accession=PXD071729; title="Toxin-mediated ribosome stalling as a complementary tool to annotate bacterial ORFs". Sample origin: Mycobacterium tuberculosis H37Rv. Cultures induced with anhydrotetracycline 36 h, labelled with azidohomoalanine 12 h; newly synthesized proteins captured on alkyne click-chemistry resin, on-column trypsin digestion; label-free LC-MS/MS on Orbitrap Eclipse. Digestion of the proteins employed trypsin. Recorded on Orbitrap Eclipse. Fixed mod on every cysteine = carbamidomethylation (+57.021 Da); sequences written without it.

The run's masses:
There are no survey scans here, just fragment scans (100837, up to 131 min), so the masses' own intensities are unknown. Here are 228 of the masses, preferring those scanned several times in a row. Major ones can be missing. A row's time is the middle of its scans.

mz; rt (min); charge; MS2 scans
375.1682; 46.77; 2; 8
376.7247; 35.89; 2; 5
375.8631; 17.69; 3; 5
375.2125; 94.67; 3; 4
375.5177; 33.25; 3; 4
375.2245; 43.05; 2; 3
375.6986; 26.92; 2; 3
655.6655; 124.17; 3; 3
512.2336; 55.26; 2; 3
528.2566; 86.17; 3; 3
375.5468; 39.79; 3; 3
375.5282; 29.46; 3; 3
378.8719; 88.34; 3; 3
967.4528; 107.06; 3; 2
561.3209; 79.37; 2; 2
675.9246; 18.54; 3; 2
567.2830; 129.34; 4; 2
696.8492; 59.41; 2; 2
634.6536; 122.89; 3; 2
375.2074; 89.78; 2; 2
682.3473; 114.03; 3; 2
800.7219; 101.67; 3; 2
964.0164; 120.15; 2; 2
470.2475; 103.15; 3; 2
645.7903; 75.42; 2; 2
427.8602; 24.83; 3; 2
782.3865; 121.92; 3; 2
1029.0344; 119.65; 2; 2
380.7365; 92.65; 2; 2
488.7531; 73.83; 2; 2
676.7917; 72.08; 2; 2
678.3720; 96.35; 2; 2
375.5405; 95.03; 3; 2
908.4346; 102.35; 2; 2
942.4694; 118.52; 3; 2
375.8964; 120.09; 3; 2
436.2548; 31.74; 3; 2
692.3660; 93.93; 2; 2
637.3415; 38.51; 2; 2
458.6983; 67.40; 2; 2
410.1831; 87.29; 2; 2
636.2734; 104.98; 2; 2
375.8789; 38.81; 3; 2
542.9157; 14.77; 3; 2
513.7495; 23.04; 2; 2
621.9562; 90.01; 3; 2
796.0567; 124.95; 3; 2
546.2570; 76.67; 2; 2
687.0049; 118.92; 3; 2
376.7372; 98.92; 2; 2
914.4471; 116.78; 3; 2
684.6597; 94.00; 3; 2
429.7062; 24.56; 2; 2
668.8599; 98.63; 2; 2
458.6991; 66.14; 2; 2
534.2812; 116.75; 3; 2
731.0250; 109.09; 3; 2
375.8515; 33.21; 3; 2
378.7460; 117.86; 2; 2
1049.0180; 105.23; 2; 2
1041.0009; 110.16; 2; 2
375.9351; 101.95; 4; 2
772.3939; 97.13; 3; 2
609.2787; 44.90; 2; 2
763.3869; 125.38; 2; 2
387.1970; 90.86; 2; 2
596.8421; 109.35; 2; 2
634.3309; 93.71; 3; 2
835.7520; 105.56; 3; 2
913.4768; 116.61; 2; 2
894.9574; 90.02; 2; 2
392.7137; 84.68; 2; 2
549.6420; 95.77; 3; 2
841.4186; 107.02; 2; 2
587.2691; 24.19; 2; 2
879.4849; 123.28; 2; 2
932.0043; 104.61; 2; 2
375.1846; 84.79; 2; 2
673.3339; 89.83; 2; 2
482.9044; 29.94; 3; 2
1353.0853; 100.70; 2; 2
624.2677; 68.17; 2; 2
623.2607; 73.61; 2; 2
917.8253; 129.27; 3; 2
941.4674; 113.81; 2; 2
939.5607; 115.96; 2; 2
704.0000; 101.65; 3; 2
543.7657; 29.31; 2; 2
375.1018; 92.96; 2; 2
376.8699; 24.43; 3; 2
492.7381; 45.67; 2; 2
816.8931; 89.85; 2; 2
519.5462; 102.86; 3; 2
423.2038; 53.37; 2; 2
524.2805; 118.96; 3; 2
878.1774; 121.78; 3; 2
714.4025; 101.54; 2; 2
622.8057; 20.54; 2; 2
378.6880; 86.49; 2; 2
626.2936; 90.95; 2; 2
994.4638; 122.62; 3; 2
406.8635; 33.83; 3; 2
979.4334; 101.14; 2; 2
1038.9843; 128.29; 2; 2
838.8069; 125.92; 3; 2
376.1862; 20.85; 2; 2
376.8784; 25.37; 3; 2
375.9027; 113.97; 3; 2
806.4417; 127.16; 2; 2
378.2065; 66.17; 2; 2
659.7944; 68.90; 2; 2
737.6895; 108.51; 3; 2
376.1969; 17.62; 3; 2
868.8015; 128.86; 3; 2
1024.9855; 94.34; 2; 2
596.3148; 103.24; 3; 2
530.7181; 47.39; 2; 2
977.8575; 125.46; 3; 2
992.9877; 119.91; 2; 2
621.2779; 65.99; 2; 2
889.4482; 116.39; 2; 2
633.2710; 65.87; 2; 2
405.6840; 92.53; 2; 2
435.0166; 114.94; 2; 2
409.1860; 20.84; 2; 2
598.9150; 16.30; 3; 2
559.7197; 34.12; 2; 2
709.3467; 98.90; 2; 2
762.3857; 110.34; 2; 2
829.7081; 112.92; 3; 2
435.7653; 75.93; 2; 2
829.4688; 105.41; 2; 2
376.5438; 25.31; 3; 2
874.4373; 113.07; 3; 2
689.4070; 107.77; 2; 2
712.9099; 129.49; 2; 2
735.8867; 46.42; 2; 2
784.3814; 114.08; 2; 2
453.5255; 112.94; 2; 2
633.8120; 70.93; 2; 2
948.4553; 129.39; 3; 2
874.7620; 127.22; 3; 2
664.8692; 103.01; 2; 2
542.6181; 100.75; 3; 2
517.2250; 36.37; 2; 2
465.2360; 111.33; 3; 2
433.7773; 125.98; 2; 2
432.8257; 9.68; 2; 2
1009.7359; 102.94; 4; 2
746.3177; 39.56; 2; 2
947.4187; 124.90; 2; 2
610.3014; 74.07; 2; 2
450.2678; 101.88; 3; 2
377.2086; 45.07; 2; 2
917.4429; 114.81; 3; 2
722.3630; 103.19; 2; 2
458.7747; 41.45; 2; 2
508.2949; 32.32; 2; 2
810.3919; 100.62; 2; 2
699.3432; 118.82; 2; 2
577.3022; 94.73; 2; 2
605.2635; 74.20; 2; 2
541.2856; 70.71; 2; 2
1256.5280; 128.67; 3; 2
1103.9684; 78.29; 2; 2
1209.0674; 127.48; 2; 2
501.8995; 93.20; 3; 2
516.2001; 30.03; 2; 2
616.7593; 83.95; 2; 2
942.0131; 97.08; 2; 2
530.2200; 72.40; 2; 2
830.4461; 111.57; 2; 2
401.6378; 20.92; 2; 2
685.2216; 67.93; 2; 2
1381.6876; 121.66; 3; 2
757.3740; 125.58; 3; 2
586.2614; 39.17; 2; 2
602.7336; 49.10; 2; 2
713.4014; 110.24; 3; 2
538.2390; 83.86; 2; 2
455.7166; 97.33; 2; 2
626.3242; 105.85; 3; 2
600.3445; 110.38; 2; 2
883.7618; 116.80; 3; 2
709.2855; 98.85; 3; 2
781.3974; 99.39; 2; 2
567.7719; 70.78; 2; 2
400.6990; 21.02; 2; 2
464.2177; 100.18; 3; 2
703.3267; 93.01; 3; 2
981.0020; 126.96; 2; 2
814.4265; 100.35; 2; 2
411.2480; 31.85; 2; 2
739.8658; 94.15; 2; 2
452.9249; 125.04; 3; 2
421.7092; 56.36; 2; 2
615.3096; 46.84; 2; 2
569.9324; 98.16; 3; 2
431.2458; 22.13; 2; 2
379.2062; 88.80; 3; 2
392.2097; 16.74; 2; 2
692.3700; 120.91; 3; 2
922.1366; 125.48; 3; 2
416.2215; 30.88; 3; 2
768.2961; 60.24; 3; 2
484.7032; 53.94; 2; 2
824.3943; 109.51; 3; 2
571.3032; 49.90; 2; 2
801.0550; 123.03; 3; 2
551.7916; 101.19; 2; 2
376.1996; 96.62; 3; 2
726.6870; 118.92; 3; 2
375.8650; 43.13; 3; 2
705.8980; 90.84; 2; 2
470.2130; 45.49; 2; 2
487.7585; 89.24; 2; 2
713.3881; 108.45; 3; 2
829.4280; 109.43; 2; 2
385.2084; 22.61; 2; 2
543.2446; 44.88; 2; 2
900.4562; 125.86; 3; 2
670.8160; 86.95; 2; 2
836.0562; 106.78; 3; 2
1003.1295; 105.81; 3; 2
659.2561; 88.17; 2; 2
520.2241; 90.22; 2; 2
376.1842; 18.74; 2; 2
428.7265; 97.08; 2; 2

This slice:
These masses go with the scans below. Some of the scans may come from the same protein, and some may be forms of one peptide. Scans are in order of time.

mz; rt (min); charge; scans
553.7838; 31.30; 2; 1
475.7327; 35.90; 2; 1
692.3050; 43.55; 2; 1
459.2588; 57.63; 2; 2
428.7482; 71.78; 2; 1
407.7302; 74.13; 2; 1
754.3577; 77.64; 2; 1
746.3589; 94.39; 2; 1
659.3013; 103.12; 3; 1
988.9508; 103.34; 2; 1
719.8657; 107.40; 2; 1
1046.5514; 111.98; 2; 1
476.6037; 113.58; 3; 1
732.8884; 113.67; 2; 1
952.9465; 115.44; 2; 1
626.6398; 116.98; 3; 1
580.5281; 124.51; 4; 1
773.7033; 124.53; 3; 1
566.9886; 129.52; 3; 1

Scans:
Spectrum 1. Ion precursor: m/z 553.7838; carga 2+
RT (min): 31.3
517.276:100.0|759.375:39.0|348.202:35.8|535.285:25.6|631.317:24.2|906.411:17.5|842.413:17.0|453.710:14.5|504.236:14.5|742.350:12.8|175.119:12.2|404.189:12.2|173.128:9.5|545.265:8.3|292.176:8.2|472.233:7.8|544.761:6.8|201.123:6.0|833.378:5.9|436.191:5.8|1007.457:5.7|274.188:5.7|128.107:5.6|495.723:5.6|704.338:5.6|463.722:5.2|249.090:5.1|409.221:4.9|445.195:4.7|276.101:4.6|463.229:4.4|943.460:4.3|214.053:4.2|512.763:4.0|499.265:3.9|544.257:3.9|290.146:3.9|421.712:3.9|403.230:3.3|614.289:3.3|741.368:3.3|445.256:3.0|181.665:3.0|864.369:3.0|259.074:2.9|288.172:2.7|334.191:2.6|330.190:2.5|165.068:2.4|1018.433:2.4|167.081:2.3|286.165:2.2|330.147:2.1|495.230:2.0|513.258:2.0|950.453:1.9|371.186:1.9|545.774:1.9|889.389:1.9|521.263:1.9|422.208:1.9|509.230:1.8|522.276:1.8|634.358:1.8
Call: RAYTPDEVR
Assignment confidence: very likely
Ions assigned:
mz,ion
175.119,y1
545.265,p-NH3++
833.378,b7
274.188,y2
704.338,b6
403.230,y3
950.453,y8
Probable co-eluting peptide: VTM[Oxidation]QNLNDR [z=2] - b2 201.123, y2 290.146, y3 404.189, y4 517.276, y5 631.317, y6 759.375, y7 906.411, y8 1007.457

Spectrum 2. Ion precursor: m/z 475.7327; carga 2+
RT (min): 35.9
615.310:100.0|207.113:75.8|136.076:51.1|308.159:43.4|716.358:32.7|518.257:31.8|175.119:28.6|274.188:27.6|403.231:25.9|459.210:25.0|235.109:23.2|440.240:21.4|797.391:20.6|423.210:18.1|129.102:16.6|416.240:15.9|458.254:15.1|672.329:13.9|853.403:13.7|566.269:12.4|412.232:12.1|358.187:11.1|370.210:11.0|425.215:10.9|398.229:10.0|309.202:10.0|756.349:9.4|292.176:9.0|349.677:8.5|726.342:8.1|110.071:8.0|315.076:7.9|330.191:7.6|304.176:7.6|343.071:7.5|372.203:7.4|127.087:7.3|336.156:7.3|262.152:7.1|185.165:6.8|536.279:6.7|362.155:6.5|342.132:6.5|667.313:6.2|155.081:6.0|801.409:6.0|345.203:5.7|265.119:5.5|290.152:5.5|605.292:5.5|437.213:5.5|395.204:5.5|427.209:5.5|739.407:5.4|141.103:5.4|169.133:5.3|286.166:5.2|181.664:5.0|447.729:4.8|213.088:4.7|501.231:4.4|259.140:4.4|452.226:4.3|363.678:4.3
Against scan 1, this peptide measures about 156.10 Da lighter. Shared peaks include scan 1's y1, y2 and y3.
Call: AYTPDEVR
Assignment confidence: near certain
Ions assigned:
mz,ion
615.310,y5
207.113,a2
136.076,immonium Y
308.159,y5++
716.358,y6
518.257,y4
175.119,y1
274.188,y2
403.231,y3
235.109,b2
349.677,y6-H2O++
336.156,b3
342.132,int. PDE
265.119,int. YT
213.088,int. PD
501.231,y4-NH3

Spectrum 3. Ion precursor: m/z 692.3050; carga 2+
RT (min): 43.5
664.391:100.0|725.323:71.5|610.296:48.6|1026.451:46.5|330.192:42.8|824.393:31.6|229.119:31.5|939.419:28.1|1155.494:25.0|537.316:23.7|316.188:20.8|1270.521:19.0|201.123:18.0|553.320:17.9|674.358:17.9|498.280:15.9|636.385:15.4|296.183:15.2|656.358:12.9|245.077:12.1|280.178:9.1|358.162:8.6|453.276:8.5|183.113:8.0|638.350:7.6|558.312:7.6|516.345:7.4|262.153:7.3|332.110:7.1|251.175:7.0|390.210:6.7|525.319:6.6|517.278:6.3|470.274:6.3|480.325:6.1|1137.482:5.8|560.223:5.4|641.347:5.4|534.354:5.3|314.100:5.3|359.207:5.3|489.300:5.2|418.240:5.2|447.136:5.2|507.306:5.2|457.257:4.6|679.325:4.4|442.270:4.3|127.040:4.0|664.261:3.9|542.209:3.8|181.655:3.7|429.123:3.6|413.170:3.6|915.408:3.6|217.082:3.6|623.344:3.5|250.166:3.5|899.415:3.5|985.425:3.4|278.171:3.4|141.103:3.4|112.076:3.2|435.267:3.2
Call: LDESDVDGYQSR
Assignment confidence: near certain
Ions assigned:
mz,ion
725.323,y6
610.296,y5
1026.451,y9
824.393,y7
229.119,b2
939.419,y8
1155.494,y10
1270.521,y11
201.123,a2
245.077,int. DE
358.162,b3
262.153,y2
332.110,int. DES
390.210,y3
1137.482,y10-H2O
560.223,b5
314.100,int. DES-H2O
447.136,int. DESD
542.209,b5-H2O
217.082,int. ES

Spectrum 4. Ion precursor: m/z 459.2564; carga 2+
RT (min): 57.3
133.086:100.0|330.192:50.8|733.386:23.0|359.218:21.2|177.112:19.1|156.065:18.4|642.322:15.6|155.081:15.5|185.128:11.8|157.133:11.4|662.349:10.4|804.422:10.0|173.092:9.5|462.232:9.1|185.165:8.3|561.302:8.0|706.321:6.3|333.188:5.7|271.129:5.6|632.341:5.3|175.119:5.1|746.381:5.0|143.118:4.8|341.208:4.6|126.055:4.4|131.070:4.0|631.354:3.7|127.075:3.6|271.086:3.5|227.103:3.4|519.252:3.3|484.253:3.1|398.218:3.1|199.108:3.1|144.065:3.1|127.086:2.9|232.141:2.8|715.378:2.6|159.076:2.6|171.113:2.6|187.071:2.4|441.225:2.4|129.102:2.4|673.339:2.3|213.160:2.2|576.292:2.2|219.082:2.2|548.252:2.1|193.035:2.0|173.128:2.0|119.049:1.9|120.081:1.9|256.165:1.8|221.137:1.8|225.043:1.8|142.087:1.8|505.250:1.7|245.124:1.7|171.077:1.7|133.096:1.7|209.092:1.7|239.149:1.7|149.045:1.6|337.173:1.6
Call: LAATVEASR
Assignment confidence: near certain
Ions assigned:
mz,ion
733.386,y7
185.128,b2
157.133,a2
662.349,y6
804.422,y8
462.232,y4
561.302,y5
333.188,y3
175.119,y1
715.378,y7-H2O
256.165,b3
245.124,y2-NH3

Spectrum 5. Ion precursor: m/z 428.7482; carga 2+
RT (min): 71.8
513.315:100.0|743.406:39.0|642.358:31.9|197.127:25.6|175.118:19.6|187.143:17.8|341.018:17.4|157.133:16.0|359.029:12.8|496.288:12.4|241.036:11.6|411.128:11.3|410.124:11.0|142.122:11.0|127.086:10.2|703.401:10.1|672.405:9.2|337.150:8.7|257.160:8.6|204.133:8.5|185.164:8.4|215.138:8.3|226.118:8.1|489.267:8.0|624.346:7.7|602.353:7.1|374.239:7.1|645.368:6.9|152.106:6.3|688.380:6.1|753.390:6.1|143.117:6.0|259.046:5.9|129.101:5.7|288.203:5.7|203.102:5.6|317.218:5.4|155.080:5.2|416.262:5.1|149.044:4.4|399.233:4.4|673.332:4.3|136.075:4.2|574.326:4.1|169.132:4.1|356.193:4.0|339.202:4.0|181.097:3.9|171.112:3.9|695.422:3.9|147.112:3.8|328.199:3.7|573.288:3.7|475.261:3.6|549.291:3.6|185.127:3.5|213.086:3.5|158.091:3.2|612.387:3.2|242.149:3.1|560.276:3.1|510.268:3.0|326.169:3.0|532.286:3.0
Call: LTEPQLR
Assignment confidence: near certain
Ions assigned:
mz,ion
513.315,y4
743.406,y6
642.358,y5
197.127,b2-H2O
175.118,y1
187.143,a2
496.288,y4-NH3
257.160,y4++
215.138,b2
226.118,int. PQ
624.346,y5-H2O
288.203,y2
416.262,y3
399.233,y3-NH3
339.202,int. PQL
158.091,y1-NH3
242.149,int. QL
326.169,b3-H2O
Probable co-eluting peptide: GPTLDGIGK [z=2] - y1 147.112, b2 155.080, y2 204.133, y3 317.218, y4 374.239, y5 489.267, y6 602.353, y7 703.401

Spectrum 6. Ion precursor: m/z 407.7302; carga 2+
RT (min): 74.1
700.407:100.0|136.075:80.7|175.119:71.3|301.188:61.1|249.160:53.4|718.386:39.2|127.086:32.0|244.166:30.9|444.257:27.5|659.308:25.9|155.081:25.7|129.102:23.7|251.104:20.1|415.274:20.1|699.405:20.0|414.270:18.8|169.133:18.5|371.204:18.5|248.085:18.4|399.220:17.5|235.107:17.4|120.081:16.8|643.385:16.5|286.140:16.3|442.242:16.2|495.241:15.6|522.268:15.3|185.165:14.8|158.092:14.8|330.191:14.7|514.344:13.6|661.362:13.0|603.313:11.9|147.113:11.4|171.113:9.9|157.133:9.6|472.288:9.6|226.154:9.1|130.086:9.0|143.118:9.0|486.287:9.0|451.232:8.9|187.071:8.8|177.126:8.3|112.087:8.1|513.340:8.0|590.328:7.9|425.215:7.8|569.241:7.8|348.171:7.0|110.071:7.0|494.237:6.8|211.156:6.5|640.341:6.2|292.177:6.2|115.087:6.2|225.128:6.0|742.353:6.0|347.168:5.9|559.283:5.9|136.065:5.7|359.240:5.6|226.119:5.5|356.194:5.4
Call: RVDAPTR
Assignment confidence: near certain
Ions assigned:
mz,ion
175.119,y1
444.257,y4
371.204,b3
399.220,p-NH3++
442.242,b4
522.268,b5-NH3
158.092,y1-NH3
112.087,immonium R-NH3
425.215,b4-NH3
640.341,b6
559.283,y5
356.194,y3-NH3
Probable co-eluting peptide: IGEVIGPK [z=2] - y1 147.113, b2 171.113, y2 244.166, y3 301.188, y4 414.270, y5 513.340, y7 699.405

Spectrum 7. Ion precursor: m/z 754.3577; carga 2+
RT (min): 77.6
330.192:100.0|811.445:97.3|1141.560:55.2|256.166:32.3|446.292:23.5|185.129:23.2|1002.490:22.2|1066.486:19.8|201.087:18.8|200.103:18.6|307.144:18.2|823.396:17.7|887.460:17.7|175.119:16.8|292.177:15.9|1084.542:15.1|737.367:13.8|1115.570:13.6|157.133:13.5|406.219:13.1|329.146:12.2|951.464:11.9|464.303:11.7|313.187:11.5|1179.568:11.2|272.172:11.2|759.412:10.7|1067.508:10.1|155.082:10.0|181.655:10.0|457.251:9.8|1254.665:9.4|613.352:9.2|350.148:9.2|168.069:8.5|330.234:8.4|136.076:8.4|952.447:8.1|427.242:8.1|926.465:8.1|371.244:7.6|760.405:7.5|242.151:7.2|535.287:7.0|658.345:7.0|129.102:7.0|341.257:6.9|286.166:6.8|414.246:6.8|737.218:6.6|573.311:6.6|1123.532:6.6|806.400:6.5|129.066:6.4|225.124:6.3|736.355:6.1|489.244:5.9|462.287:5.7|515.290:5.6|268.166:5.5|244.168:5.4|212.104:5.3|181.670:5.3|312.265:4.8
Call: GAAELDGATATDM[Oxidation]LR
Assignment confidence: very likely
Ions assigned:
mz,ion
1002.490,y10-CH4SO
1066.486,y10
200.103,b3
823.396,y7
887.460,y9-CH4SO
175.119,y1
1115.570,y11-CH4SO
329.146,b4
951.464,y9
1179.568,y11
129.066,b2

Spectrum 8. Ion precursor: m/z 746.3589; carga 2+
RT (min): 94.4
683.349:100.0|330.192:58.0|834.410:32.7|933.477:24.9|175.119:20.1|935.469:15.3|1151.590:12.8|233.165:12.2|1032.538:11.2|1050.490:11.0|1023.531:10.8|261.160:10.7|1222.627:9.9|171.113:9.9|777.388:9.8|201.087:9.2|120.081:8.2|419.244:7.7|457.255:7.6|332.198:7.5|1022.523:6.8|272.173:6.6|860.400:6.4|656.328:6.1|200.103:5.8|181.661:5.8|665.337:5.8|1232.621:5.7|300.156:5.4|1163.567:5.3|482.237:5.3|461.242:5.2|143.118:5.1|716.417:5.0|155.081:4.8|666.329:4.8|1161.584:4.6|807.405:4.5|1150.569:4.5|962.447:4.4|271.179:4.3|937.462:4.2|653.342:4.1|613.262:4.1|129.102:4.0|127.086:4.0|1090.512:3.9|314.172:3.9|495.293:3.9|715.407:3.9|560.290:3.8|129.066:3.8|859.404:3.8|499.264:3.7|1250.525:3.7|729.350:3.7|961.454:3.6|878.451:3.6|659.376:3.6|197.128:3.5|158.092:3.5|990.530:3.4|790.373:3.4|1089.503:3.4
Relative to scan 7, this peptide measures about 16.00 Da lighter. Recurring here: scan 7's b2, b3 and y1. Shifted by that mass: that scan's y7 to 807.405, y9 to 935.469, y10 to 1050.490, y11 to 1163.567.
Call: GAAELDGATATDMLR
Assignment confidence: near certain
Ions assigned:
mz,ion
175.119,y1
935.469,y9
1050.490,y10
419.244,y3
200.103,b3
1163.567,y11
807.405,y7
271.179,y2-NH3
129.066,b2
158.092,y1-NH3
790.373,y7-NH3
Probable co-eluting peptide: FLAEVVGGGASAATSR [z=2] - b2 261.160, b3 332.198, b4 461.242, b6 659.376, y9 777.388, y10 834.410, y11 933.477, y12 1032.538, y13 1161.584, y14 1232.621

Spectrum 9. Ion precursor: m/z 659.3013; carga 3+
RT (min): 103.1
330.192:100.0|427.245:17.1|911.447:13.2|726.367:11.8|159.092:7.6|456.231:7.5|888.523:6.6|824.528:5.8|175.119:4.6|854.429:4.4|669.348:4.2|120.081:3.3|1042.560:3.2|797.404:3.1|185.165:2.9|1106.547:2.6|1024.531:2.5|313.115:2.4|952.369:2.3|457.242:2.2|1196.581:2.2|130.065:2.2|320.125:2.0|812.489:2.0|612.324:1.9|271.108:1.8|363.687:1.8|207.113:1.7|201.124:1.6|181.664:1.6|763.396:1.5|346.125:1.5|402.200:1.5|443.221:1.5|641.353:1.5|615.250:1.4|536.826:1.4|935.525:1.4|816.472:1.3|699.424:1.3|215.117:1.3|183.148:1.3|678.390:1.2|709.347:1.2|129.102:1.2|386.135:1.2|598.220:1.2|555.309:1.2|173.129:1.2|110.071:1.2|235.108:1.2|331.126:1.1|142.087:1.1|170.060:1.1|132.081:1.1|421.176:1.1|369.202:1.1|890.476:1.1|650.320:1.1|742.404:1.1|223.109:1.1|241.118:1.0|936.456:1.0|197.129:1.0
Call: WTDETFGDIGGAGGGVSGHR
Assignment confidence: near certain
Ions assigned:
mz,ion
911.447,y11
726.367,y8
159.092,immonium W
456.231,y4
175.119,y1
854.429,y10
669.348,y7
120.081,immonium F
797.404,y9
1024.531,y12
952.369,b8
1196.581,y14
320.125,int. FGD
612.324,y6
363.687,y8++
346.125,int. TDE
615.250,b5-H2O
709.347,y8-NH3
555.309,y5
110.071,immonium H
421.176,int. TFGD
369.202,y3

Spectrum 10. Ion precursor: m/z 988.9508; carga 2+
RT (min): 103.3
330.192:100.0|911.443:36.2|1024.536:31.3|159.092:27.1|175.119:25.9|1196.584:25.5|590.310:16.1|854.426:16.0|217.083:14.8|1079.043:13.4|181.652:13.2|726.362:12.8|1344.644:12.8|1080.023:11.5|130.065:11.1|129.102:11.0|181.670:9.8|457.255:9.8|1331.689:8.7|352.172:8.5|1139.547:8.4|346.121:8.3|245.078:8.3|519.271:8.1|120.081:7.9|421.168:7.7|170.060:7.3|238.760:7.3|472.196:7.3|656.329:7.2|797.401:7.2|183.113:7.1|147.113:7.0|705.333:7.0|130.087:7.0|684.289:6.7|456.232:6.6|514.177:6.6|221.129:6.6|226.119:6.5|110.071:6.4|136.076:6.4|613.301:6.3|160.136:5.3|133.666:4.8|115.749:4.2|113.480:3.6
Call: WTDETFGDIGGAGGGVSGHR picked at isotope +1
Assignment confidence: very likely
Ions assigned:
mz,ion
911.443,y11
1024.536,y12
159.092,immonium W
175.119,y1
1196.584,y14
854.426,y10
726.362,y8
352.172,y3-NH3
1139.547,y13
346.121,int. TDE
120.081,immonium F
421.168,int. TFGD
797.401,y9
456.232,y4
110.071,immonium H

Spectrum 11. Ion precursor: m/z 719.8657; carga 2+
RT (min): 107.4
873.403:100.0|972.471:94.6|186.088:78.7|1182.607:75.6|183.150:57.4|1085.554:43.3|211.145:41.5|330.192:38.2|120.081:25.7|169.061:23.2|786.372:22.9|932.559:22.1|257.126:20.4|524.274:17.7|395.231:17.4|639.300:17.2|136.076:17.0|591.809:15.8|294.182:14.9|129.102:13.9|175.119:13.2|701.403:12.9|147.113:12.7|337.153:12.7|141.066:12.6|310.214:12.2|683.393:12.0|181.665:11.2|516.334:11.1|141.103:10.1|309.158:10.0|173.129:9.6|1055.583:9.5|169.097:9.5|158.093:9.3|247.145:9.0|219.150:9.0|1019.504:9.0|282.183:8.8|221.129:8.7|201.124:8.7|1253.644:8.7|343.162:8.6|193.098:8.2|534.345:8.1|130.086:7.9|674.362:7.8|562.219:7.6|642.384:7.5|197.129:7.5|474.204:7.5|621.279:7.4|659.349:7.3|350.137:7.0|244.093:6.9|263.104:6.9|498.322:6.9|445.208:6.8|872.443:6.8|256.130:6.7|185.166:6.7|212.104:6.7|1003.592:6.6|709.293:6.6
Call: ANAPLVSFDETFK
Assignment confidence: near certain
Ions assigned:
mz,ion
873.403,y7
972.471,y8
186.088,b2
1182.607,y10
183.150,int. PL-CO
1085.554,y9
211.145,int. PL
120.081,immonium F
169.061,b2-NH3
786.372,y6
257.126,b3
524.274,y4
395.231,y3
639.300,y5
591.809,y10++
294.182,y2
129.102,y1-H2O
147.113,y1
337.153,b4-NH3
310.214,int. PLV
141.103,int. AP-CO
169.097,int. AP
158.093,a2
282.183,int. APL
1253.644,y11
130.086,y1-NH3
350.137,int. SFD
263.104,int. FD

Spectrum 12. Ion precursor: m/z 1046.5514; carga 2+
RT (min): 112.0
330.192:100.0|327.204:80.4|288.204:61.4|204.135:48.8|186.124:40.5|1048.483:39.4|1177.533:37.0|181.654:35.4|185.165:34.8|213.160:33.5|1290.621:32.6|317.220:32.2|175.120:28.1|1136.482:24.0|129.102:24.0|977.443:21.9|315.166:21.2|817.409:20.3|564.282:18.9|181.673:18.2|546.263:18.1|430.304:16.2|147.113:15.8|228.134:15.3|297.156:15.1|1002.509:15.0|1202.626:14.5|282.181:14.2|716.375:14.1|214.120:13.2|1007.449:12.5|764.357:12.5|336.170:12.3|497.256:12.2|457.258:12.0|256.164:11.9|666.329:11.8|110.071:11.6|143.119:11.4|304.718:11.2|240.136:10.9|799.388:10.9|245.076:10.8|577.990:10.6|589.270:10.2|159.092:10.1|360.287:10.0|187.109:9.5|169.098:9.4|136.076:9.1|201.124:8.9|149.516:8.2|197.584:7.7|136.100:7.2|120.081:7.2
Call: VLNVTPEHTVAEQDELLGK
Assignment confidence: very likely
Ions assigned:
mz,ion
327.204,b3
204.135,y2
186.124,y2-H2O
185.165,a2
213.160,b2
317.220,y3
129.102,y1-H2O
315.166,int. NVT
564.282,int. PEHTV
430.304,y4
147.113,y1
297.156,int. NVT-H2O
1002.509,y9
1202.626,y11
110.071,immonium H
187.109,y2-NH3

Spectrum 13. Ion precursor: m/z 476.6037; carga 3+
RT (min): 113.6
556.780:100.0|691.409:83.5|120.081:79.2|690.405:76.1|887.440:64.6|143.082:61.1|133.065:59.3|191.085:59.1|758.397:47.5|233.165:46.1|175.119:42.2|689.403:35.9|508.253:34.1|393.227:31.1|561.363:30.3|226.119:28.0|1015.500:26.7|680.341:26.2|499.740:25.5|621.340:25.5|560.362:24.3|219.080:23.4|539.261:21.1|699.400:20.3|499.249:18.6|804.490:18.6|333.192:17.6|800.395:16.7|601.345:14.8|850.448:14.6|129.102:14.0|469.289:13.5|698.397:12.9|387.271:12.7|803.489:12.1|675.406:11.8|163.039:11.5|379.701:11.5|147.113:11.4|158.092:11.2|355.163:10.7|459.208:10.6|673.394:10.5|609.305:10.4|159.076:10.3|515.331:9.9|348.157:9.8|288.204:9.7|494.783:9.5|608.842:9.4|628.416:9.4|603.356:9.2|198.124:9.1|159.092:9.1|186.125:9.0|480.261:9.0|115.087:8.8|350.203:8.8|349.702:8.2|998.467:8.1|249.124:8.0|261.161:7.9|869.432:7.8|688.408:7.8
Call: RAGIAESDLQVIR
Assignment confidence: very likely
Ions assigned:
mz,ion
175.119,y1
800.395,b8
469.289,b5
387.271,y3
158.092,y1-NH3
515.331,y4
288.204,y2
628.416,y5
480.261,y8++
Probable co-eluting peptide: SMVPQEHLDFAR [z=3] - b2 219.080, y3 393.227, y4 508.253, y5 621.340, y6 758.397, y7 887.440, y8 1015.500

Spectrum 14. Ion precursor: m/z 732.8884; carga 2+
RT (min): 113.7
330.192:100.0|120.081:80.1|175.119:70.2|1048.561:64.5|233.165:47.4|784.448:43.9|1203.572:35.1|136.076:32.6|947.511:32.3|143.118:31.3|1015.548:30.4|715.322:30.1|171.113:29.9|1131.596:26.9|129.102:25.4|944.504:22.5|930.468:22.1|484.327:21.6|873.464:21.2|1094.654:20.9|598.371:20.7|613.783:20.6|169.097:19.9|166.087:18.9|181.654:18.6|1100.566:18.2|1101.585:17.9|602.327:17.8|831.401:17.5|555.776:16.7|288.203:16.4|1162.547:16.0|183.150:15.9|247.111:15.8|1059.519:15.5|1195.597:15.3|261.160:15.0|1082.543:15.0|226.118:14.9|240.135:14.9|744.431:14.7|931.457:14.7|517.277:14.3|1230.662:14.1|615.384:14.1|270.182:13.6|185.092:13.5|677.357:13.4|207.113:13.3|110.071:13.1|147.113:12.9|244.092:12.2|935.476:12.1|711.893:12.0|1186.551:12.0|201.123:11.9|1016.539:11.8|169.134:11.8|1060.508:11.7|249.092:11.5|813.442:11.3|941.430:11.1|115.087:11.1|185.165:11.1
Call: AVVM[Oxidation]TYWNPVLR
Assignment confidence: near certain
Ions assigned:
mz,ion
175.119,y1
1048.561,y8
784.448,y6
136.076,immonium Y
947.511,y7
143.118,a2
171.113,b2
1131.596,y9-CH4SO
484.327,y4
598.371,y5
288.203,y2
1195.597,y9
1230.662,y10-CH4SO
270.182,b3

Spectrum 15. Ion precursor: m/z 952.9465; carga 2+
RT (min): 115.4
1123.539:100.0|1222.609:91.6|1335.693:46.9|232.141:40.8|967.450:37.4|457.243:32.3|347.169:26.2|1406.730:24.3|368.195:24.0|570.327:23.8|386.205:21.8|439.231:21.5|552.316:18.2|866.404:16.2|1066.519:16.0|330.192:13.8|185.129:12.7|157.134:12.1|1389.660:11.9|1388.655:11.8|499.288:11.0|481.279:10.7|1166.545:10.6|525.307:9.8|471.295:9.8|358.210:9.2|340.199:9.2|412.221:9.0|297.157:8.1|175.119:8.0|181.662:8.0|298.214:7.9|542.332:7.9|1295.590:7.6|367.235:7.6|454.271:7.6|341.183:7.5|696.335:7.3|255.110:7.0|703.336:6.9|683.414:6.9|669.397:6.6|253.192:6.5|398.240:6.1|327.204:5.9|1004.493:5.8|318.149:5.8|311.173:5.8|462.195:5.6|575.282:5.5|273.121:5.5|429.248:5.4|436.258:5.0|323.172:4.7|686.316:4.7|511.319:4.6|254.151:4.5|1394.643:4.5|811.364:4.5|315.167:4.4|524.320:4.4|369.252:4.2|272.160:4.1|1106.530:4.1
Call: AGSVMAPTADALYDFYGR
Assignment confidence: likely
Competing matches: AGSVAMPTADALYDFYGR - long shot
These differ by one swap of neighbours.
Ions assigned (best match):
mz,ion
232.141,y2
1389.660,y12 M+1
1388.655,y12
297.157,b4-H2O
175.119,y1
1004.493,y8
686.316,y12-NH3++
315.167,b4
Probable co-eluting peptide: IAGGSLAIVGVTYQLDDGR [z=2] - b2 185.129, y3 347.169, b5 386.205, y4 462.195, b6 499.288, b7 570.327, y5 575.282, b8 683.414, y6 703.336, y7 866.404, y8 967.450, y9 1066.519, y10 1123.539, y11 1222.609, y12 1335.693, y13 1406.730

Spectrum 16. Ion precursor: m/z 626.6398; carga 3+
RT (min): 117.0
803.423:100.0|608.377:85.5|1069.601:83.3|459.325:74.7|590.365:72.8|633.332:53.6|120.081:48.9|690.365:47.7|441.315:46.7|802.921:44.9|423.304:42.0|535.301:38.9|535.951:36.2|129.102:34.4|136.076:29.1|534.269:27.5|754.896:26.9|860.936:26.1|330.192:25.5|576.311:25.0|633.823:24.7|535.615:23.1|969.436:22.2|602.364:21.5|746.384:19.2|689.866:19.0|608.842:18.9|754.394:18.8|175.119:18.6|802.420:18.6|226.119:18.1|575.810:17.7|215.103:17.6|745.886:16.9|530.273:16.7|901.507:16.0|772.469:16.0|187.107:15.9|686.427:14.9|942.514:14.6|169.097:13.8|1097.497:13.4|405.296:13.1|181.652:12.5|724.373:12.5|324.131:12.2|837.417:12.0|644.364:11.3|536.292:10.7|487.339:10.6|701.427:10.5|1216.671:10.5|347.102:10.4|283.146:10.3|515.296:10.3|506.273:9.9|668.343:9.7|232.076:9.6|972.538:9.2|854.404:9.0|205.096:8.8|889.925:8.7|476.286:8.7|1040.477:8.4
Call: VDTDCAFPAEAVDALRK
Assignment confidence: near certain
Ions assigned:
mz,ion
1069.601,y10
120.081,immonium F
535.301,y10++
129.102,y1-H2O
602.364,y5
608.842,y11++
215.103,b2
901.507,y8
772.469,y7
187.107,a2
724.373,y13++
644.364,y12++
487.339,y4
701.427,y6
1216.671,y11
347.102,int. DCA
972.538,y9
889.925,y16++

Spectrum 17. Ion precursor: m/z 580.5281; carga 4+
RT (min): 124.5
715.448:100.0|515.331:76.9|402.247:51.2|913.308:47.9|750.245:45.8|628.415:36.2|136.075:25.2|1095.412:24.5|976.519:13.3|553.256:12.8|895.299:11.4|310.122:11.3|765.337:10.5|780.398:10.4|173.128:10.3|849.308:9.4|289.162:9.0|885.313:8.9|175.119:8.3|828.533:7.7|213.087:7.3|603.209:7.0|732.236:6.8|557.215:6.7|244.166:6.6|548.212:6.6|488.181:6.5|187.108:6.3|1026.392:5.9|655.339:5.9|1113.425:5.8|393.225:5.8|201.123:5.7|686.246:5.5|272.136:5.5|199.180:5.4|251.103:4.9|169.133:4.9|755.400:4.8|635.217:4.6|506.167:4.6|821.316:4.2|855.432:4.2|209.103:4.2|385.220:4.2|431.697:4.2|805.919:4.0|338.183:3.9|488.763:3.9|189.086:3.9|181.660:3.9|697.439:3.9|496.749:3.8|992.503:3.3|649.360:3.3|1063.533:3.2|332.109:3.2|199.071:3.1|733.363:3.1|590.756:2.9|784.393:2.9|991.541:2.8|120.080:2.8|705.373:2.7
Call: DTDVDYTTVFVAHAGSDLHGAK
Assignment confidence: very likely
Ions assigned:
mz,ion
136.075,immonium Y
655.339,y13++
201.123,y2-NH3
755.400,y15++
855.432,y9
805.919,y16++
189.086,a2
496.749,y10++
992.503,y10
1063.533,y11
332.109,b3
199.071,b2-H2O
784.393,y8
120.080,immonium F
Probable co-eluting peptide: HAIACPDPVMYLEPK [z=3] - b2 209.103, y2 244.166, b4 393.225, b5 553.256, y5 649.360, b7 765.337, y6 780.398, y8 976.519

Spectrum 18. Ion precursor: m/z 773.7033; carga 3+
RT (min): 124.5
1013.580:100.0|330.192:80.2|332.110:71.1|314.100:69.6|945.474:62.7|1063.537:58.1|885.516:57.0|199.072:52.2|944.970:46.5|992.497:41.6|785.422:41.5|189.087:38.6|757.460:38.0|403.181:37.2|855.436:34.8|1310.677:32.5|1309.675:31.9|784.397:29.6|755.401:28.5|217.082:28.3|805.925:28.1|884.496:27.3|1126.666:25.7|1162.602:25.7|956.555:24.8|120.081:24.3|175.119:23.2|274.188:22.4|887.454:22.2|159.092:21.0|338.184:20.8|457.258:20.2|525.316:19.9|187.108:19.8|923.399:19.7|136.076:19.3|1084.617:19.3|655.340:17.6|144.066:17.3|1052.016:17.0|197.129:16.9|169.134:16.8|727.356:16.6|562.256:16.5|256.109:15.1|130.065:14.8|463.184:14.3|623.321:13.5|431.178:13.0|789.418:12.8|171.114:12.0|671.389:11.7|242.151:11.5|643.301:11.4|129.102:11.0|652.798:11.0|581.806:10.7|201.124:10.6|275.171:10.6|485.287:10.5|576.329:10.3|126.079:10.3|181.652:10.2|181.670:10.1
The same neutral mass as scan 17, in a different charge state and at about the same time. The peaks in common include scan 17's b3, y8, y9, y10, y11, y13++, y15++ and y16++.
Call: DTDVDYTTVFVAHAGSDLHGAK
Assignment confidence: near certain
Ions assigned:
mz,ion
332.110,b3
314.100,b3-H2O
945.474,y18++ M+1
1063.537,y11
199.072,b2-H2O
944.970,y18++
992.497,y10
189.087,a2
855.436,y9
1310.677,y13 M+1
1309.675,y13
784.397,y8
755.401,y15++
217.082,b2
805.925,y16++
1162.602,y12
120.081,immonium F
887.454,y17++
525.316,y5
136.076,immonium Y
655.340,y13++
1052.016,y20++
623.321,y6-NH3
431.178,b4
171.114,int. VA
129.102,y1-H2O
581.806,y12++
201.124,y2-NH3
275.171,y3
Probable co-eluting peptide: WSFIGAGAPTALTVR [z=2] - y1 175.119, y2 274.188, y7 757.460, y9 885.516, y10 956.555, y11 1013.580, y12 1126.666

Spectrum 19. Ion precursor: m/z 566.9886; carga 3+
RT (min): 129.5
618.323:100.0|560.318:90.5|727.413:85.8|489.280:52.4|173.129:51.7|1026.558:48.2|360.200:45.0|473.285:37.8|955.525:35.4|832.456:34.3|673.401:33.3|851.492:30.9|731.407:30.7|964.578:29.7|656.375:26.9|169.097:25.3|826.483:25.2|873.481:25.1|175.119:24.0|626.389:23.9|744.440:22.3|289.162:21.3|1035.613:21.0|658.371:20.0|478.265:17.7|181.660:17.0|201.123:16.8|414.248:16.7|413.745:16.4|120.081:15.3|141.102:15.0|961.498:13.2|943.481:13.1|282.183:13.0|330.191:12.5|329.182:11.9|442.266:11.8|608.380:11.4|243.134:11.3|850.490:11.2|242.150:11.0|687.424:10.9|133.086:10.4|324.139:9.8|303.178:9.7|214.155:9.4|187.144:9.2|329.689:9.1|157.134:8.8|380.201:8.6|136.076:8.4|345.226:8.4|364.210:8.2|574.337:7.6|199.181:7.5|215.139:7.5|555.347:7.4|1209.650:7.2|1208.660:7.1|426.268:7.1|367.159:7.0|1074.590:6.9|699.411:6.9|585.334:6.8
Call: VRDTLAAVEAISIAGGR
Assignment confidence: near certain
Ions assigned:
mz,ion
560.318,y6
727.413,b7
173.129,int. IS-CO
1026.558,b10
360.200,y4
473.285,y5
955.525,b9
673.401,y7
656.375,b6
826.483,b8
873.481,y9
175.119,y1
744.440,y8
289.162,y3
478.265,b9++
201.123,int. IS
414.248,b8++ M+1
413.745,b8++
120.081,b2-NH3++
329.182,int. SIAG
242.150,int. AAV
187.144,int. TL-CO
364.210,b7++
215.139,int. TL
1209.650,b12-NH3
1208.660,b12-H2O
585.334,b5

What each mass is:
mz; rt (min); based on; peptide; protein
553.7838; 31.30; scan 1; RAYTPDEVR; Uncharacterized protein (A0A0E8WJJ8)
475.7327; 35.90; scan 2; AYTPDEVR; Uncharacterized protein (A0A0E8WJJ8)
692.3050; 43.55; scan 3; LDESDVDGYQSR; Uncharacterized protein (A0A0E8WJJ8)
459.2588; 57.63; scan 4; LAATVEASR; trpA
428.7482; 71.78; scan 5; LTEPQLR; cysH
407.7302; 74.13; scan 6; RVDAPTR; cysH
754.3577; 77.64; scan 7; GAAELDGATATDM[Oxidation]LR; cysH
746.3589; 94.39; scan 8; GAAELDGATATDMLR; cysH
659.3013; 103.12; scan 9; WTDETFGDIGGAGGGVSGHR; cysH
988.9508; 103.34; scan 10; WTDETFGDIGGAGGGVSGHR picked at isotope +1; cysH
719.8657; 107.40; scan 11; ANAPLVSFDETFK; cysH
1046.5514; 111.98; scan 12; VLNVTPEHTVAEQDELLGK; cysH
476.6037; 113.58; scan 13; RAGIAESDLQVIR; Acyl-CoA dehydrogenase fadE16 (A0A654T4K6)
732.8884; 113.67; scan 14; AVVM[Oxidation]TYWNPVLR; trpA
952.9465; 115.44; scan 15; AGSVMAPTADALYDFYGR (uncertain); Acyl-CoA dehydrogenase fadE16 (A0A654T4K6), if the peptide is right
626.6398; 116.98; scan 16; VDTDCAFPAEAVDALRK; Acyl-CoA dehydrogenase fadE16 (A0A654T4K6)
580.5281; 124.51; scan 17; DTDVDYTTVFVAHAGSDLHGAK; Acyl-CoA dehydrogenase fadE16 (A0A654T4K6)
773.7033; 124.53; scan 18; DTDVDYTTVFVAHAGSDLHGAK; Acyl-CoA dehydrogenase fadE16 (A0A654T4K6)
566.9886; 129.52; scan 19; VRDTLAAVEAISIAGGR; trpA

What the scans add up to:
- Scans 1, 2 and 3: 3 peptides of Uncharacterized protein (A4S10_01192, A0A0E8WJJ8). These scans cover residues 31-39 and 46-57 of its 69 residues.
- Scans 4, 14 and 19: 3 peptides of Tryptophan synthase alpha chain (trpA, P9WFY1). These scans cover residues 86-114 and 169-177 of its 270 residues.
- Scans 5, 6, 7, 8, 9, 10, 11 and 12: 6 peptides of Adenosine 5'-phosphosulfate reductase (cysH, P9WIK3). These scans cover residues 8-14, 20-54, 112-130 and 165-184 of its 254 residues.
- Scans 13, 16, 17 and 18: 3 peptides of Acyl-CoA dehydrogenase fadE16 (ERS007681_00198, A0A654T4K6). These scans cover residues 21-37, 461-482 and 509-521 of its 649 residues. Scan 15 may belong here too.